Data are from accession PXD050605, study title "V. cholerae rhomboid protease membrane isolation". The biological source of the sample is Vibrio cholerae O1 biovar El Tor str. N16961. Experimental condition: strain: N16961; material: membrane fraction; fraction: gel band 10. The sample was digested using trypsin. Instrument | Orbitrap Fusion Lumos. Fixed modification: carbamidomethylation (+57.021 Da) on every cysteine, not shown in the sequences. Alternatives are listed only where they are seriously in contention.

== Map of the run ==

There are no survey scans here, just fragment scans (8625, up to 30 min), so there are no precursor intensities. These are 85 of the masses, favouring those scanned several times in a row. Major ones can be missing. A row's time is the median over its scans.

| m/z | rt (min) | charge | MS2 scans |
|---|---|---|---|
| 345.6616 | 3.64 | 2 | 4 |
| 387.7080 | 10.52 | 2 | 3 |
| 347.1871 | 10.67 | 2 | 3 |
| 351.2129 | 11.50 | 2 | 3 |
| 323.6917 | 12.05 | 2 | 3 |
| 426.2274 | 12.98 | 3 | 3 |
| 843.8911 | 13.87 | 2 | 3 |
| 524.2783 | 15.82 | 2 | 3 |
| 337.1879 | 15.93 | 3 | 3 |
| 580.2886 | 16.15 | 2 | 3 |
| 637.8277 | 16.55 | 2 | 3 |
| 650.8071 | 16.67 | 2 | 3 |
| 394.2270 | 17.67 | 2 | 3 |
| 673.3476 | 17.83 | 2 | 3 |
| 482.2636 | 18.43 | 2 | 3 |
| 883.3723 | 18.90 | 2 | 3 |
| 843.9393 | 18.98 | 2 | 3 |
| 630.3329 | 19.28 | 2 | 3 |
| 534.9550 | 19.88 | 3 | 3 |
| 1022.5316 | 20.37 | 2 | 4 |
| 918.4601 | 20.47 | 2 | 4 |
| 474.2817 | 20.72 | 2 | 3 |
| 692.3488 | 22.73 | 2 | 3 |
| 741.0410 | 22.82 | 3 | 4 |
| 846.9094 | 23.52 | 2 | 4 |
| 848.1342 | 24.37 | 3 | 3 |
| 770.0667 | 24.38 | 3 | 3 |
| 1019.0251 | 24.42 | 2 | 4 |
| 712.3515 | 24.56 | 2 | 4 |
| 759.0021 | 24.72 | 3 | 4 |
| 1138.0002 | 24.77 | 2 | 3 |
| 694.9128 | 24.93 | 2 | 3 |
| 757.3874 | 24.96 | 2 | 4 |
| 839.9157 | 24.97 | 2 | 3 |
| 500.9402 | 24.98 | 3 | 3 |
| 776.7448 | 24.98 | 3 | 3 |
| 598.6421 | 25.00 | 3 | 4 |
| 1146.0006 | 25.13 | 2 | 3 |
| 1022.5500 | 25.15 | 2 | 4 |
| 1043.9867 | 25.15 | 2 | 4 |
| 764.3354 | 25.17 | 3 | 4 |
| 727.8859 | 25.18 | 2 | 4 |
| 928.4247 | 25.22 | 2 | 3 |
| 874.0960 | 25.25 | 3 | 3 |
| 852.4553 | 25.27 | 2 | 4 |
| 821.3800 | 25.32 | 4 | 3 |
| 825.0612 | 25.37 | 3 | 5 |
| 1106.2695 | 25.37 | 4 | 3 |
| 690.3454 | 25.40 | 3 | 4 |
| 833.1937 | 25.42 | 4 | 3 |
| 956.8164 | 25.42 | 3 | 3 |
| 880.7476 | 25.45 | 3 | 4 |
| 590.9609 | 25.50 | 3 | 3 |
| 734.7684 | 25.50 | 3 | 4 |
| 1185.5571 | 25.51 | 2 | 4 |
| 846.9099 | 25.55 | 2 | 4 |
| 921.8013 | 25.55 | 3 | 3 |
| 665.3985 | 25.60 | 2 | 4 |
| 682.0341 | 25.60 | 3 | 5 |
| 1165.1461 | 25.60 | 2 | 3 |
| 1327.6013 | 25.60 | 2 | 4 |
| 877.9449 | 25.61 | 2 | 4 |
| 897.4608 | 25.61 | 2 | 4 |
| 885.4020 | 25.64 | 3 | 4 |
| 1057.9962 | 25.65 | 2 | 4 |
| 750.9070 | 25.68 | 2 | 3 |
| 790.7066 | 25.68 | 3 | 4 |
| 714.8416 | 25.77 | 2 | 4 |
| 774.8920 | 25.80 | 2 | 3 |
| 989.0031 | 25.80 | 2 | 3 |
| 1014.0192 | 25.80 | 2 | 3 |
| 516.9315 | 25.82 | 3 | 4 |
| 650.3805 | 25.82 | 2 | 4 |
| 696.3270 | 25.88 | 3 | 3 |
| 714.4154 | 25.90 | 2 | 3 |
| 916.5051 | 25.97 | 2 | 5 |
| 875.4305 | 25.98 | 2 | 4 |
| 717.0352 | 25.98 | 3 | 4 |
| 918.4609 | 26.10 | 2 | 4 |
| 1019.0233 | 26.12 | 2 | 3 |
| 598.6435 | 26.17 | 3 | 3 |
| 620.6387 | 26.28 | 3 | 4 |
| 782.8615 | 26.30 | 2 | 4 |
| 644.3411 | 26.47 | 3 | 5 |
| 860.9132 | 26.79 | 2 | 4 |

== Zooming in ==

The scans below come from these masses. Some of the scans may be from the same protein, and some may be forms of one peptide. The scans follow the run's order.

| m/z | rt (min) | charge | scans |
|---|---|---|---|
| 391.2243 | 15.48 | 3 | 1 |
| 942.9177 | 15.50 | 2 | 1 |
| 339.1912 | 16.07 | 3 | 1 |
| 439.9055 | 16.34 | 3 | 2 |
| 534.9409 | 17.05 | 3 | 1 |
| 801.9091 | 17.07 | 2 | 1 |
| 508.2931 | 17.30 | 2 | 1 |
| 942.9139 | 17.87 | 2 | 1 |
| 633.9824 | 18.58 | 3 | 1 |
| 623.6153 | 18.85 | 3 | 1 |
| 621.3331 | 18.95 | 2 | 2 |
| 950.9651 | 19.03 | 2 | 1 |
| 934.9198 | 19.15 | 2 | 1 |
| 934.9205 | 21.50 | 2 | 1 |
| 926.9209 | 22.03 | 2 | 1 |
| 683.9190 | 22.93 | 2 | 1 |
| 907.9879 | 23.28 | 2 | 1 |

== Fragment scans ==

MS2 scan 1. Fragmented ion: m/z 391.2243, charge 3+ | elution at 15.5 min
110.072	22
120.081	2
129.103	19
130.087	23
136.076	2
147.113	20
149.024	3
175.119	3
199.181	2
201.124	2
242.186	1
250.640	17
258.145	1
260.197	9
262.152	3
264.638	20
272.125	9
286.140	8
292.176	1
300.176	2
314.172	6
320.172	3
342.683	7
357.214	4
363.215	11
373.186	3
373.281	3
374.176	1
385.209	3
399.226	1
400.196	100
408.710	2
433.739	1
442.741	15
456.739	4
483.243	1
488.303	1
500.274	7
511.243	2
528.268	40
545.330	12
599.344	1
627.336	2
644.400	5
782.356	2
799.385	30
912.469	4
Proposed peptide: RYAHVGDIIK
ID confidence: confident
Source protein: Large ribosomal subunit protein uL14 (rplN, Q9KNZ4)
Explained peaks: b7++ = 400.196, b4 = 528.268, b7 = 799.385, y1-NH3 = 130.087, Imm-H = 110.072, b4++ = 264.638, y1 = 147.113, y1-H2O = 129.103, y5 = 545.330, a3 = 363.215, y2 = 260.197, int. VGD = 272.125, int. GDI = 286.140, a4 = 500.274, b6++ = 342.683, b5++ = 314.172, y6 = 644.400, b8 = 912.469, b8++ = 456.739, int. VGDI = 385.209, y3 = 373.281, b2 = 320.172, Imm-Y = 136.076, b4-NH3 = 511.243, b5 = 627.336, b7-NH3 = 782.356, int. GDII = 399.226, a2 = 292.176, y2-H2O = 242.186, a5 = 599.344

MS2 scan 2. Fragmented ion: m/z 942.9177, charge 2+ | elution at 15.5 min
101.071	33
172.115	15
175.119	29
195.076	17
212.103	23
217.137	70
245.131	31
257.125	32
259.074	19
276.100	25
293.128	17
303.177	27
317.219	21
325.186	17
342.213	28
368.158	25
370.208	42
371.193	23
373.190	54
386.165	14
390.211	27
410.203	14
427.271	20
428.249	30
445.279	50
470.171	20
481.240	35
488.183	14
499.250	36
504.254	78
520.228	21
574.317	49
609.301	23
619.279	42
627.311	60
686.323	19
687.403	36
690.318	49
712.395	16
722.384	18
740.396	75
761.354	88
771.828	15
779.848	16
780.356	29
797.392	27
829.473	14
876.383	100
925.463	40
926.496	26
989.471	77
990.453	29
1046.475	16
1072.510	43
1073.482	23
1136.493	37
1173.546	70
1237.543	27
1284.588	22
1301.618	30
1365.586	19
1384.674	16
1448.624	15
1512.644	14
Proposed peptide: MIQM(+15.99)QTM(+15.99)LDAADNSGAR
ID confidence: confident
Source protein: Large ribosomal subunit protein uL14 (rplN, Q9KNZ4)
Explained peaks: y9 = 876.383, y8 = 761.354, y5 = 504.254, y10 = 989.471, a2 = 217.137, y12-CH4SO = 1173.546, b3 = 373.190, y7 = 690.318, y6 = 619.279, y11 = 1136.493, Imm-Q = 101.071, b2 = 245.131, y1 = 175.119, y12 = 1237.543, y4 = 390.211, y3 = 303.177, int. LDAA = 371.193, b4 = 520.228, y13 = 1365.586, y14 = 1512.644

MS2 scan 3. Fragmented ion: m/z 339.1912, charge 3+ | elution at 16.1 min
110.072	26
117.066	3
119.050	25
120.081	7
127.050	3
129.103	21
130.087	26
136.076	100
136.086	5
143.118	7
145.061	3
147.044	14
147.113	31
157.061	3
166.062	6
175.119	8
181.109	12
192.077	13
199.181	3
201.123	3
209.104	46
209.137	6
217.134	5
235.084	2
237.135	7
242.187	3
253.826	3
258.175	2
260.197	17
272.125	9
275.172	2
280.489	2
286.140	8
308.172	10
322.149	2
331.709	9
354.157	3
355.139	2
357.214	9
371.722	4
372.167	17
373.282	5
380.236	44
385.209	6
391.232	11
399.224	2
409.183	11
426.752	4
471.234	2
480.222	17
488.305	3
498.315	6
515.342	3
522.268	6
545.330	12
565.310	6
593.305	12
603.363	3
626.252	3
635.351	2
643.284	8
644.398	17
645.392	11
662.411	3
Against scan 1, the neutral mass is about 156.10 Da lighter. Shared peaks include scan 1's y1, y2, y3, y5 and y6. Shifted by that mass, divided by the ion's charge: scan 1's b4 to 372.167 (b3 here), b5 to 471.234 (b4 here), b7 to 643.284 (b6 here), b7++ to 322.149 (b6++ here).
Proposed peptide: YAHVGDIIK
ID confidence: confident
Source protein: Large ribosomal subunit protein uL14 (rplN, Q9KNZ4)
Explained peaks: Imm-Y = 136.076, int. AH = 209.104, y1 = 147.113, Imm-H = 110.072, y1-NH3 = 130.087, y1-H2O = 129.103, y2 = 260.197, y6 = 644.398, b3 = 372.167, int. AH-CO = 181.109, y5 = 545.330, int. HVGD = 409.183, y7++ = 391.232, int. AHV = 308.172, int. VGD = 272.125, b6 = 643.284, int. GDI = 286.140, int. HV = 237.135, int. VGDI = 385.209, y3 = 373.282, y8++ = 426.752, b3-H2O = 354.157, y4 = 488.305, y2-H2O = 242.187, b4 = 471.234, b6++ = 322.149, int. GDII = 399.224

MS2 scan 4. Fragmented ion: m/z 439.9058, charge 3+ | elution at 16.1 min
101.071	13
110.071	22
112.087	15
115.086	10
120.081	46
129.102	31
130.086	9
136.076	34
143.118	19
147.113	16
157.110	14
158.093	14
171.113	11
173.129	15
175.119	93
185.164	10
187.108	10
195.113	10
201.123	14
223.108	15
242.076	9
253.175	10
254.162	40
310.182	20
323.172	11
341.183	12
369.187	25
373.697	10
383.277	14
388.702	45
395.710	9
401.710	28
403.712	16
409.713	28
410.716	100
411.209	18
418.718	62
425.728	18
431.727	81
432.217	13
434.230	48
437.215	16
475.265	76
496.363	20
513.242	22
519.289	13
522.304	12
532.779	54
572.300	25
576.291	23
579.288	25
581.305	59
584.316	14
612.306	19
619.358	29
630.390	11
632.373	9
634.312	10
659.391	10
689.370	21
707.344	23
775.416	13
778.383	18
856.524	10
Proposed peptide: RPDGSVIRFDR
ID confidence: confident
Source protein: Large ribosomal subunit protein uL14 (rplN, Q9KNZ4)
Explained peaks: y1 = 175.119, y8++ = 475.265, y10++ = 581.305, y9++ = 532.779, prec-NH3+++ = 434.230, Imm-F = 120.081, b2 = 254.162, b3 = 369.187, b10++ = 572.300, y4-NH3 = 576.291, b5 = 513.242, y5-NH3 = 689.370, b6 = 612.306, y3 = 437.215, Imm-R-NH3 = 112.087, a6 = 584.316, y1-H2O = 157.110, y1-NH3 = 158.093

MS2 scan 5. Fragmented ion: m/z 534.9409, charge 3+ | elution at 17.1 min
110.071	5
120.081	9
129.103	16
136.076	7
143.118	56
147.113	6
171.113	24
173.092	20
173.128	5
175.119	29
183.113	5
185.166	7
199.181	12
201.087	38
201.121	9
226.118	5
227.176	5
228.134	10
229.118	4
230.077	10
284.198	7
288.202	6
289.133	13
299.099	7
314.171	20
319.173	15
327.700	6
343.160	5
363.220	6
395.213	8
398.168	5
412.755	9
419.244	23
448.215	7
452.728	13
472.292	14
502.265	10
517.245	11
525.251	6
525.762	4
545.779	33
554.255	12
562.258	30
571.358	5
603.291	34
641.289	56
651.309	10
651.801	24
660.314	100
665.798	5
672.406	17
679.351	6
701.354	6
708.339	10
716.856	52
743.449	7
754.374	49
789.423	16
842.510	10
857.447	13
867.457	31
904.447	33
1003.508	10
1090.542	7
Proposed peptide: GLINDSVDKVNEGSR
ID confidence: confident
Source protein: Methyl-accepting chemotaxis protein (VC_A1092, Q9KKL2)
Explained peaks: y12++ = 660.314, a2 = 143.118, y13++ = 716.856, y11++ = 603.291, y8 = 904.447, y10++ = 545.779, y5 = 562.258, y1 = 175.119, y12-NH3++ = 651.801, b2 = 171.113, y7 = 789.423, y3 = 319.173, y8++ = 452.728, int. LI-CO = 199.181, y9++ = 502.265, int. IN = 228.134, int. ND = 230.077, y13-NH3++ = 708.339, y12-H2O++ = 651.309, y7++ = 395.213, y10 = 1090.542, b3 = 284.198, y4 = 448.215, int. IND = 343.160, int. LI = 227.176

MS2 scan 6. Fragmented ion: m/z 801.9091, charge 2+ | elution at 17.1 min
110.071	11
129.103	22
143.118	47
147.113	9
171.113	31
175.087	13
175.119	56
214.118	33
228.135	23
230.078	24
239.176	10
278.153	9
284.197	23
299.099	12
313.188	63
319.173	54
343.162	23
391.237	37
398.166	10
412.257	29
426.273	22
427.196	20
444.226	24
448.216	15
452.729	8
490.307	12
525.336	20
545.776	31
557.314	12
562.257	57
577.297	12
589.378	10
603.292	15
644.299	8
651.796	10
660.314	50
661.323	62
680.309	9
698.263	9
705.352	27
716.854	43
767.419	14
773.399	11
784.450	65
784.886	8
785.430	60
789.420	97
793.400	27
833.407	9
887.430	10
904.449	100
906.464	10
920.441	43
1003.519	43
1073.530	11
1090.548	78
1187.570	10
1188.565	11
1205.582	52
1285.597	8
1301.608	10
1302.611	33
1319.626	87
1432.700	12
The same neutral mass as scan 5, at another charge and at about the same time. Recurring here: that scan's y7, y8, y8++, y10, y10++, y11++, y12++ and y13++.
Proposed peptide: GLINDSVDKVNEGSR
ID confidence: confident
Source protein: Methyl-accepting chemotaxis protein (VC_A1092, Q9KKL2)
Explained peaks: y8 = 904.449, y7 = 789.420, y12 = 1319.626, y10 = 1090.548, y6 = 661.323, y5 = 562.257, y1 = 175.119, y3 = 319.173, y11 = 1205.582, y12++ = 660.314, a2 = 143.118, y9 = 1003.519, y13++ = 716.854, int. VN = 214.118, y10++ = 545.776, b2 = 171.113, prec-NH3++ = 793.400, int. ND = 230.078, int. IN = 228.135, b3 = 284.197, int. IND = 343.162, y11++ = 603.292, y4 = 448.216, y13 = 1432.700, y10-NH3 = 1073.530, y14++ = 773.399, y11-H2O M+1 = 1188.565, y11-H2O = 1187.570, y12-NH3++ = 651.796, y8-NH3 = 887.430, y12-H2O = 1301.608, y8++ = 452.729, y6-NH3 = 644.299

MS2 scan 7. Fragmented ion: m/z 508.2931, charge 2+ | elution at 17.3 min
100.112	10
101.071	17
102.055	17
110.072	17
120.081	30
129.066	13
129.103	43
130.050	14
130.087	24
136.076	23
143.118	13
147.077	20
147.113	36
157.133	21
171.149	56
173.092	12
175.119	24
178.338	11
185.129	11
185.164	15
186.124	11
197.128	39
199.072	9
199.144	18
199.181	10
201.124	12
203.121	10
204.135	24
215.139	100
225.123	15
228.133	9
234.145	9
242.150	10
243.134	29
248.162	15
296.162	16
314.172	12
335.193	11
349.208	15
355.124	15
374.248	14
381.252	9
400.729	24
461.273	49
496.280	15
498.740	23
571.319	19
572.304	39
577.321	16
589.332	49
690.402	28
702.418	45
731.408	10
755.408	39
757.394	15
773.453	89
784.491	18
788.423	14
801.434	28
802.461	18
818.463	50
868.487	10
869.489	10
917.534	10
Proposed peptide: EIALQSGLGK
ID confidence: confident
Source protein: Pyruvate kinase (VC_0485, Q9KUN0)
Explained peaks: a2 = 215.139, y8 = 773.453, y5 = 461.273, y6 = 589.332, y7 = 702.418, y1-H2O = 129.103, y6-NH3 = 572.304, y1 = 147.113, b2 = 243.134, y2 = 204.135, y1-NH3 = 130.087, y6-H2O = 571.319, Imm-Q = 101.071, a1 = 102.055, b3-H2O = 296.162, b2-H2O = 225.123, b3 = 314.172, y2-H2O = 186.124, int. GLG = 228.133
Looks chimeric with: VVQIEITSK [z=2] - b2 = 199.144, y2 = 234.145, y3 = 335.193, y5 = 577.321, y6 = 690.402, y7 = 818.463, y8 = 917.534

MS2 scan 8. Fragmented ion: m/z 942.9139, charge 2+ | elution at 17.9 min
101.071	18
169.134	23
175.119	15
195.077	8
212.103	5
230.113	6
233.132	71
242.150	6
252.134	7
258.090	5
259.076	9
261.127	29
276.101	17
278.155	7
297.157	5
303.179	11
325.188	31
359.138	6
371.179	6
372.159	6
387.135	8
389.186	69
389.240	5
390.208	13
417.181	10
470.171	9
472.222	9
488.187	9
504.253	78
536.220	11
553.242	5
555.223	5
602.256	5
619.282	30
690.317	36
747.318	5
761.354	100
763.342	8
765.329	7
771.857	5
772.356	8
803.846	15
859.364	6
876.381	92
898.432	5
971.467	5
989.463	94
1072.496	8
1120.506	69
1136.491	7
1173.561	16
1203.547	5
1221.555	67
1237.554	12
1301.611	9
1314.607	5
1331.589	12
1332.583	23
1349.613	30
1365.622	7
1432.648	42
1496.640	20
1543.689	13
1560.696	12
Same precursor as scan 2, but 2 min later. A modification may sit on another residue here, which would move the fragments between the two sites. The peaks in common include that scan's y3, y4, y5, y6, y7, y8, y9 and y10.
Proposed peptide: M(+15.99)IQM(+15.99)QTMLDAADNSGAR
ID confidence: confident
Source protein: Large ribosomal subunit protein uL14 (rplN, Q9KNZ4)
Explained peaks: y8 = 761.354, y10 = 989.463, y9 = 876.381, y5 = 504.253, a2 = 233.132, b3 = 389.186, y11 = 1120.506, y12 = 1221.555, y14-CH4SO = 1432.648, y7 = 690.317, b3-CH4SO = 325.188, y13 = 1349.613, y6 = 619.282, b2 = 261.127, y13-NH3 = 1332.583, y14 = 1496.640, Imm-Q = 101.071, int. QM(+15.99) = 276.101, y15-H2O++ = 803.846, y1 = 175.119, y4 = 390.208, y3 = 303.179, b4 = 536.220, b4-CH4SO = 472.222, b6 = 765.329, int. IQ = 242.150, b3-NH3 = 372.159, b3-H2O = 371.179, int. QT = 230.113, b6-H2O = 747.318, y12-H2O = 1203.547, int. QT-H2O = 212.103, y6-NH3 = 602.256

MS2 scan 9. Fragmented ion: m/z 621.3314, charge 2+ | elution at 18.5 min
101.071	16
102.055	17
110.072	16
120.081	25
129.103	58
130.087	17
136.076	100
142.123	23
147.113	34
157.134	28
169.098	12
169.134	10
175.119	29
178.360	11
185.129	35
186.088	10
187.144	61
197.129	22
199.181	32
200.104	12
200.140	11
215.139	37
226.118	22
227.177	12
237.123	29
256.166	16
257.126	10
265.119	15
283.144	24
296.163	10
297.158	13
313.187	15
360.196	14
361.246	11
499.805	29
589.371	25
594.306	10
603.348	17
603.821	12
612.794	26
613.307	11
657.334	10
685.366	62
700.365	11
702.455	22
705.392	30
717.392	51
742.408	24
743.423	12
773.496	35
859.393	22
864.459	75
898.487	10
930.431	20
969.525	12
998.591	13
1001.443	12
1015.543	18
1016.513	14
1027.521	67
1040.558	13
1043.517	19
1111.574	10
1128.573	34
Proposed peptide: ITYFNNQTLK
ID confidence: confident
Source protein: Methyl-accepting chemotaxis protein (VC_A1092, Q9KKL2)
Explained peaks: Imm-Y = 136.076, y7 = 864.459, y8 = 1027.521, a2 = 187.144, y1-H2O = 129.103, y6 = 717.392, b2 = 215.139, y9 = 1128.573, y1 = 147.113, Imm-F = 120.081, b2-H2O = 197.129, y5 = 603.348, y1-NH3 = 130.087, Imm-Q = 101.071, b3-H2O = 360.196, y3 = 361.246, y6-NH3 = 700.365

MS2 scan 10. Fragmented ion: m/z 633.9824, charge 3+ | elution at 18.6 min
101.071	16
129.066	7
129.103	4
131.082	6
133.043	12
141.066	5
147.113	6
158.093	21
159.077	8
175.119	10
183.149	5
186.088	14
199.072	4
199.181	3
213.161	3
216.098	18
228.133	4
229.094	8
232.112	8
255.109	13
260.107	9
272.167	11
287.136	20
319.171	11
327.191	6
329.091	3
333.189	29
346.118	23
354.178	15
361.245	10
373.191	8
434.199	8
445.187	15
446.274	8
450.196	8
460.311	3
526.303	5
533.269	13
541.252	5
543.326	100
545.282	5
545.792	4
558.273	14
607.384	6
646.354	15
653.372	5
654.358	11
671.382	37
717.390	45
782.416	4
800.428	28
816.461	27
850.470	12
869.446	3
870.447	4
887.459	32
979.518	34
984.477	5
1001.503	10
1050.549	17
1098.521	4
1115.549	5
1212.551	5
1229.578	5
Proposed peptide: NACVLLNNNSEQPIGTR
ID confidence: confident
Source protein: Large ribosomal subunit protein uL14 (rplN, Q9KNZ4)
Explained peaks: y5 = 543.326, y6 = 671.382, y8 = 887.459, y3 = 333.189, y7 = 800.428, b3 = 346.118, a2 = 158.093, Imm-Q = 101.071, b4 = 445.187, b2 = 186.088, b5 = 558.273, Imm-C(cam) = 133.043, y5++ = 272.167, y6-NH3 = 654.358, y9 = 1001.503, y1 = 175.119, int. CV = 260.107, int. CVL = 373.191, y4 = 446.274, int. CV-CO = 232.112, int. GT = 159.077, int. NN = 229.094, y6-H2O++ = 327.191, int. GT-CO = 131.082, y6-H2O = 653.372, y9-NH3 = 984.477, y5-NH3 = 526.303, int. GT-H2O = 141.066, y10 = 1115.549, y7-H2O = 782.416, y10-NH3 = 1098.521, int. LN = 228.133, y8-H2O M+1 = 870.447, y8-H2O = 869.446, b3-NH3 = 329.091, int. VL = 213.161

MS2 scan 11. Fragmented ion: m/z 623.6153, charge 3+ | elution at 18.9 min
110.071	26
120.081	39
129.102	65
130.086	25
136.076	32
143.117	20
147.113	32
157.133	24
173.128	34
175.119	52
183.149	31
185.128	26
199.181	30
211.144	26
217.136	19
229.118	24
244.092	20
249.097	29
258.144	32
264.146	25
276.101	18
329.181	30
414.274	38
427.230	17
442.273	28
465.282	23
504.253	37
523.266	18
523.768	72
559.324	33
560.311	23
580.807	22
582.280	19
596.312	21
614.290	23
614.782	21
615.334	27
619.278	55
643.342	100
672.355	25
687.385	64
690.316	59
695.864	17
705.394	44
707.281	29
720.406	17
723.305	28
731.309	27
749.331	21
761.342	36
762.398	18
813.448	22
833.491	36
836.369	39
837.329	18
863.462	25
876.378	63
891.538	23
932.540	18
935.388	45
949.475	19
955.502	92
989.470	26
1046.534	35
Relative to scan 8, the neutral mass is about 15.99 Da lighter. The peaks in common include that scan's y1, y5, y6, y7, y8, y9 and y10. Shifted by that mass: scan 8's b6 to 749.331.
Proposed peptide: MIQM(+15.99)QTMLDAADNSGAR
ID confidence: leaning
Could also be: M(+15.99)IQMQTMLDAADNSGAR (doubtful)
Source protein: Large ribosomal subunit protein uL14 (rplN, Q9KNZ4)
Explained peaks, assuming the first: y9 = 876.378, y7 = 690.316, y6 = 619.278, y1 = 175.119, y5 = 504.253, y8 = 761.342, b6-H2O = 731.309, y10 = 989.470, b6 = 749.331, a2 = 217.136

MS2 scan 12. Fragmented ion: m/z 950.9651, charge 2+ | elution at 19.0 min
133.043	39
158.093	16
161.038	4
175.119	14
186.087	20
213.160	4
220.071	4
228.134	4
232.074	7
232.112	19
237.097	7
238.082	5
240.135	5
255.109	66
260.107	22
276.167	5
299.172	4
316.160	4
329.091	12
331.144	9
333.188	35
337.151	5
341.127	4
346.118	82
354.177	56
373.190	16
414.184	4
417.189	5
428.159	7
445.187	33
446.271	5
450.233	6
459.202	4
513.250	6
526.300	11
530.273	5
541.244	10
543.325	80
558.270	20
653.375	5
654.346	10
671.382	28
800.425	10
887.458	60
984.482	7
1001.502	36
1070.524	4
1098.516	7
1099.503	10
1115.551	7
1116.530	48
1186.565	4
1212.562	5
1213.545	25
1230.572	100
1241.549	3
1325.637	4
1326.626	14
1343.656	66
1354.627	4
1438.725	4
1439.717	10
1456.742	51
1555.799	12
Compared with scan 10, this peptide measures about 0.99 Da heavier. Shared peaks include that scan's y1, y3, y4, y5, y6, y7, y8 and y9. Shifted by that mass: that scan's y10 to 1116.530.
Proposed peptide: NACVLLNN(+0.98)NSEQPIGTR
ID confidence: confident
Source protein: Large ribosomal subunit protein uL14 (rplN, Q9KNZ4)
Explained peaks: y11 = 1230.572, b3 = 346.118, y5 = 543.325, y12 = 1343.656, y8 = 887.458, y13 = 1456.742, y10 = 1116.530, Imm-C(cam) = 133.043, y9 = 1001.502, y3 = 333.188, b4 = 445.187, y6 = 671.382, y11-NH3 = 1213.545, int. CV = 260.107, b2 = 186.087, b5 = 558.270, int. CV-CO = 232.112, a2 = 158.093, int. CVL = 373.190, y1 = 175.119, y12-NH3 = 1326.626, y14 = 1555.799, b3-NH3 = 329.091, y5-NH3 = 526.300, b5-NH3 = 541.244, y7 = 800.425, y10-NH3 = 1099.503, y13-NH3 = 1439.717, int. ACV = 331.144, y9-NH3 = 984.482, b4-NH3 = 428.159, y10-H2O = 1098.516, int. AC = 232.074, a5 = 530.273, y11-H2O = 1212.562, y4 = 446.271, a4 = 417.189, y2 = 276.167, y6-H2O = 653.375, y3-NH3 = 316.160, int. VL = 213.160, int. LN = 228.134, y13-H2O = 1438.725, y12-H2O = 1325.637

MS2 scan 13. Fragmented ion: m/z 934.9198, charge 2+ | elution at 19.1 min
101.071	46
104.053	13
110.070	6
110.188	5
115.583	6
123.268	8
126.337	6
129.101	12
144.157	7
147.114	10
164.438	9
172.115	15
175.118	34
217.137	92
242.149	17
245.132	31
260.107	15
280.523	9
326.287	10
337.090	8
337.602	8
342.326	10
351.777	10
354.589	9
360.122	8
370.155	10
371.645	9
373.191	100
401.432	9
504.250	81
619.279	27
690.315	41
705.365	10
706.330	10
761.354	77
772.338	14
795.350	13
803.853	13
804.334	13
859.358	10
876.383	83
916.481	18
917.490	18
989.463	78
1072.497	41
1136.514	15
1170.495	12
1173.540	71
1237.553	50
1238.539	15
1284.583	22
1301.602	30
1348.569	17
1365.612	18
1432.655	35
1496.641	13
Against scan 8, the neutral mass is about 15.99 Da lighter. The peaks in common include scan 8's y1, y5, y6, y7, y8, y9, y10 and y14. Shifted by that mass: that scan's b2 to 245.132, b3 to 373.191.
Proposed peptide: MIQMQTM(+15.99)LDAADNSGAR
ID confidence: confident
Source protein: Large ribosomal subunit protein uL14 (rplN, Q9KNZ4)
Explained peaks: b3 = 373.191, a2 = 217.137, y9 = 876.383, y5 = 504.250, y10 = 989.463, y8 = 761.354, y12 = 1237.553, Imm-Q = 101.071, y11-CH4SO = 1072.497, y7 = 690.315, y14-CH4SO = 1432.655, y1 = 175.118, b2 = 245.132, y13-CH4SO = 1301.602, y6 = 619.279, y13 = 1365.612, int. IQ = 242.149, b12-NH3 = 1348.569, y11 = 1136.514, int. QM = 260.107, y15-H2O++ = 803.853, y14 = 1496.641, Imm-M = 104.053, y15-NH3++ = 804.334, y9-NH3 = 859.358

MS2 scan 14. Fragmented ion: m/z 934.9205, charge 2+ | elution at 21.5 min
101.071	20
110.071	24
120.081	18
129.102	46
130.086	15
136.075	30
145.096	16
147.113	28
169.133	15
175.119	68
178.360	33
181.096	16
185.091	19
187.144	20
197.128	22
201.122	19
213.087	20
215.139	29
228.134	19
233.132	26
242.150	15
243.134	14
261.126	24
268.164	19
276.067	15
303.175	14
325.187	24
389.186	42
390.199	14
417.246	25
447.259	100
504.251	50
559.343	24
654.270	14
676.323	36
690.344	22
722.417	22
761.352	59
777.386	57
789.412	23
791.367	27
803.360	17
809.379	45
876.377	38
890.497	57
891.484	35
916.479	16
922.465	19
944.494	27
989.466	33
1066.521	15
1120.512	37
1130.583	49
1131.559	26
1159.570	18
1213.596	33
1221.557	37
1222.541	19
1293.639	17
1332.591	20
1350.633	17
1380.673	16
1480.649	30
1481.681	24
The same precursor as scan 13, but 2 min later. A modification may sit on another residue here, which would move the fragments between the two sites. Shared peaks include that scan's y1, y5, y8, y9 and y10.
Proposed peptide: M(+15.99)IQMQTMLDAADNSGAR
ID confidence: confident
Source protein: Large ribosomal subunit protein uL14 (rplN, Q9KNZ4)
Explained peaks: y1 = 175.119, y8 = 761.352, y5 = 504.251, b3 = 389.186, y9 = 876.377, y11 = 1120.512, y12 = 1221.557, y10 = 989.466, y14 = 1480.649, a2 = 233.132, b2 = 261.126, b3-CH4SO = 325.187, b2-CH4SO = 197.128, Imm-Q = 101.071, y13-NH3 = 1332.591, y3 = 303.175

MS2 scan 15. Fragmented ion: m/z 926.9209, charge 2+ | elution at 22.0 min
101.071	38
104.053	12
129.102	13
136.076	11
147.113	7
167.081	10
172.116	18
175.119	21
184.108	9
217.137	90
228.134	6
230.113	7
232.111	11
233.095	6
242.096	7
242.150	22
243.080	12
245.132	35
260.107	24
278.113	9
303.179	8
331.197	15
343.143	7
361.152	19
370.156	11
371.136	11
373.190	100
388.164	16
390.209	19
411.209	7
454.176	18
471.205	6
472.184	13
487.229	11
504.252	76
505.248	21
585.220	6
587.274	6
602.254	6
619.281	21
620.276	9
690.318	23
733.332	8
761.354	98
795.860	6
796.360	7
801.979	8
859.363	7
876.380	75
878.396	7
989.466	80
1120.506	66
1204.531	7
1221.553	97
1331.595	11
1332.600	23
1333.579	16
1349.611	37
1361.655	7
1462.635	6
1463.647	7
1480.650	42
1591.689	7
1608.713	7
Against scan 13, the neutral mass is about 16.00 Da lighter. Recurring here: scan 13's b3, y1, y5, y6, y7, y8, y9 and y10. Shifted by that mass: scan 13's y11 to 1120.506, y12 to 1221.553, y14 to 1480.650.
Proposed peptide: MIQMQTMLDAADNSGAR
ID confidence: confident
Source protein: Large ribosomal subunit protein uL14 (rplN, Q9KNZ4)
Explained peaks: b3 = 373.190, y8 = 761.354, y12 = 1221.553, a2 = 217.137, y10 = 989.466, y5 = 504.252, y9 = 876.380, y11 = 1120.506, y14 = 1480.650, Imm-Q = 101.071, b2 = 245.132, int. QM = 260.107, y7 = 690.318, int. IQ = 242.150, y6 = 619.281, y1 = 175.119, int. MQT = 361.152, y4 = 390.209, int. QMQ = 388.164, Imm-M = 104.053, y5-NH3 = 487.229, int. QM-CO = 232.111, y3 = 303.179, b6 = 733.332, y12-NH3 = 1204.531, y15-H2O++ M+1 = 796.360, int. QT = 230.113, y15-NH3 = 1591.689, int. MQT-H2O = 343.143, y15 = 1608.713, y9-NH3 = 859.363, y14-H2O M+1 = 1463.647, y6-NH3 = 602.254, y15-H2O++ = 795.860, int. TM = 233.095, y14-H2O = 1462.635

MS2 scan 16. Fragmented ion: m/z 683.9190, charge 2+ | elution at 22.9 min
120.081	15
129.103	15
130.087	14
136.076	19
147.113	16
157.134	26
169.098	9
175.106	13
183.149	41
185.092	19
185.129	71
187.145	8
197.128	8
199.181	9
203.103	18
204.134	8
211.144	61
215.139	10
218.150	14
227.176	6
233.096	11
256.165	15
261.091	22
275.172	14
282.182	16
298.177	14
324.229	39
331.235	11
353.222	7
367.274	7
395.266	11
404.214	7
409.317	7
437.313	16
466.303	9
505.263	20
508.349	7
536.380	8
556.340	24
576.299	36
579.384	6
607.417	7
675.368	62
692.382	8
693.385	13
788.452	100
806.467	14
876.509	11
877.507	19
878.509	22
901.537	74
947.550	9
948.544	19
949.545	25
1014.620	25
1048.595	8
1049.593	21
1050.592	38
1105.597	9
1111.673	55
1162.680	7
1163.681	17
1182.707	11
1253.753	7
Proposed peptide: LAAPLIIVATEAGK
ID confidence: confident
Source protein: Pyruvate kinase (VC_0485, Q9KUN0)
Explained peaks: y8 = 788.452, y9 = 901.537, b2 = 185.129, y7 = 675.368, int. PL = 211.144, y11 = 1111.673, int. PL-CO = 183.149, int. PLI = 324.229, y6 = 576.299, a2 = 157.134, y10 = 1014.620, y11++ = 556.340, y5 = 505.263, int. PLII = 437.313, y1 = 147.113, int. APL = 282.182, b3 = 256.165, y1-H2O = 129.103, y3 = 275.172, y1-NH3 = 130.087, y12 = 1182.707, int. APLI = 395.266, int. AP = 169.098, int. LI-CO = 199.181, b5 = 466.303, y2 = 204.134, int. PLIIV = 536.380, b4 = 353.222, int. PLIIVA = 607.417, y13 = 1253.753, y4 = 404.214, b6 = 579.384, int. LI = 227.176

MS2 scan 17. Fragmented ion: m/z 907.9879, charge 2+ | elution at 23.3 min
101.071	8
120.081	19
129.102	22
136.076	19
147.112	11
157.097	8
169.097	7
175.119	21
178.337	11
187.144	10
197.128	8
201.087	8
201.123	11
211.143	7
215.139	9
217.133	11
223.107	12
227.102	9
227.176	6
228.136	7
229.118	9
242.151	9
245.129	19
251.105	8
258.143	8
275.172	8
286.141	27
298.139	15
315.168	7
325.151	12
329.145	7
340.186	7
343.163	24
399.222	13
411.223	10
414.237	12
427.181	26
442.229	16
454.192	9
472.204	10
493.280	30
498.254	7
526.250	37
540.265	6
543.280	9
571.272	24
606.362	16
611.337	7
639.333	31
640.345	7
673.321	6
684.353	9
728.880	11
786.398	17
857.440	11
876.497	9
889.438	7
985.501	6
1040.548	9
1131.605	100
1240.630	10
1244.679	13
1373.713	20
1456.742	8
Proposed peptide: GDLGVEIPAEEVIFAQK
ID confidence: fairly confident
Source protein: Pyruvate kinase (VC_0485, Q9KUN0)
Explained peaks: y10 = 1131.605, int. PAEEV = 526.250, int. PAEEVI = 639.333, y4 = 493.280, b3 = 286.141, int. PAEE = 427.181, b6 = 571.272, b4 = 343.163, y1-H2O = 129.102, y12 = 1373.713, Imm-F = 120.081, b5 = 442.229, y5 = 606.362, int. PAE = 298.139, int. LGVE = 399.222, y11 = 1244.679, b4-H2O = 325.151, a5 = 414.237, y1 = 147.112, int. EIPA = 411.223, b7 = 684.353, a6 = 543.280, Imm-Q = 101.071, a3 = 258.143, y2 = 275.172, a4 = 315.168, int. EIP = 340.186

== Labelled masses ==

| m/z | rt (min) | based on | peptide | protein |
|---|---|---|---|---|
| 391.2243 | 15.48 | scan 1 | RYAHVGDIIK | rplN |
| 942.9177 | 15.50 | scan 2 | MIQM(+15.99)QTM(+15.99)LDAADNSGAR | rplN |
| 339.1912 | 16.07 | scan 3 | YAHVGDIIK | rplN |
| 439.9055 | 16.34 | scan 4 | RPDGSVIRFDR | rplN |
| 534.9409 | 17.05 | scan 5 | GLINDSVDKVNEGSR | Methyl-accepting chemotaxis protein (Q9KKL2) |
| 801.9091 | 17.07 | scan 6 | GLINDSVDKVNEGSR | Methyl-accepting chemotaxis protein (Q9KKL2) |
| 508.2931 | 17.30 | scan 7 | EIALQSGLGK | Pyruvate kinase (Q9KUN0) |
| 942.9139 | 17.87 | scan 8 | M(+15.99)IQM(+15.99)QTMLDAADNSGAR | rplN |
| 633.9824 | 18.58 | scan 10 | NACVLLNNNSEQPIGTR | rplN |
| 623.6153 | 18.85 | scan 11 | MIQM(+15.99)QTMLDAADNSGAR (site uncertain) | rplN |
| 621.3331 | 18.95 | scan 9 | ITYFNNQTLK | Methyl-accepting chemotaxis protein (Q9KKL2) |
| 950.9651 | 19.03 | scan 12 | NACVLLNN(+0.98)NSEQPIGTR | rplN |
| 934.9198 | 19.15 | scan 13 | MIQMQTM(+15.99)LDAADNSGAR | rplN |
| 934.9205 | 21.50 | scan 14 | M(+15.99)IQMQTMLDAADNSGAR | rplN |
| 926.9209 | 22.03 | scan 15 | MIQMQTMLDAADNSGAR | rplN |
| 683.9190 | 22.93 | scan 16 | LAAPLIIVATEAGK | Pyruvate kinase (Q9KUN0) |
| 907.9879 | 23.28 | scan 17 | GDLGVEIPAEEVIFAQK | Pyruvate kinase (Q9KUN0) |

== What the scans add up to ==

- Scans 1, 2, 3, 4, 8, 10, 11, 12, 13, 14 and 15: 5 peptides of Large ribosomal subunit protein uL14 (rplN, Q9KNZ4). These scans cover residues 1-17, 31-40 and 71-98 of its 123 residues.
- Scans 5, 6 and 9: 2 peptides of Methyl-accepting chemotaxis protein (VC_A1092, Q9KKL2). These scans cover residues 60-69 and 529-543 of its 678 residues.
- Scans 7, 16 and 17: 3 peptides of Pyruvate kinase (VC_0485, Q9KUN0). These scans cover residues 245-261, 369-382 and 435-444 of its 470 residues.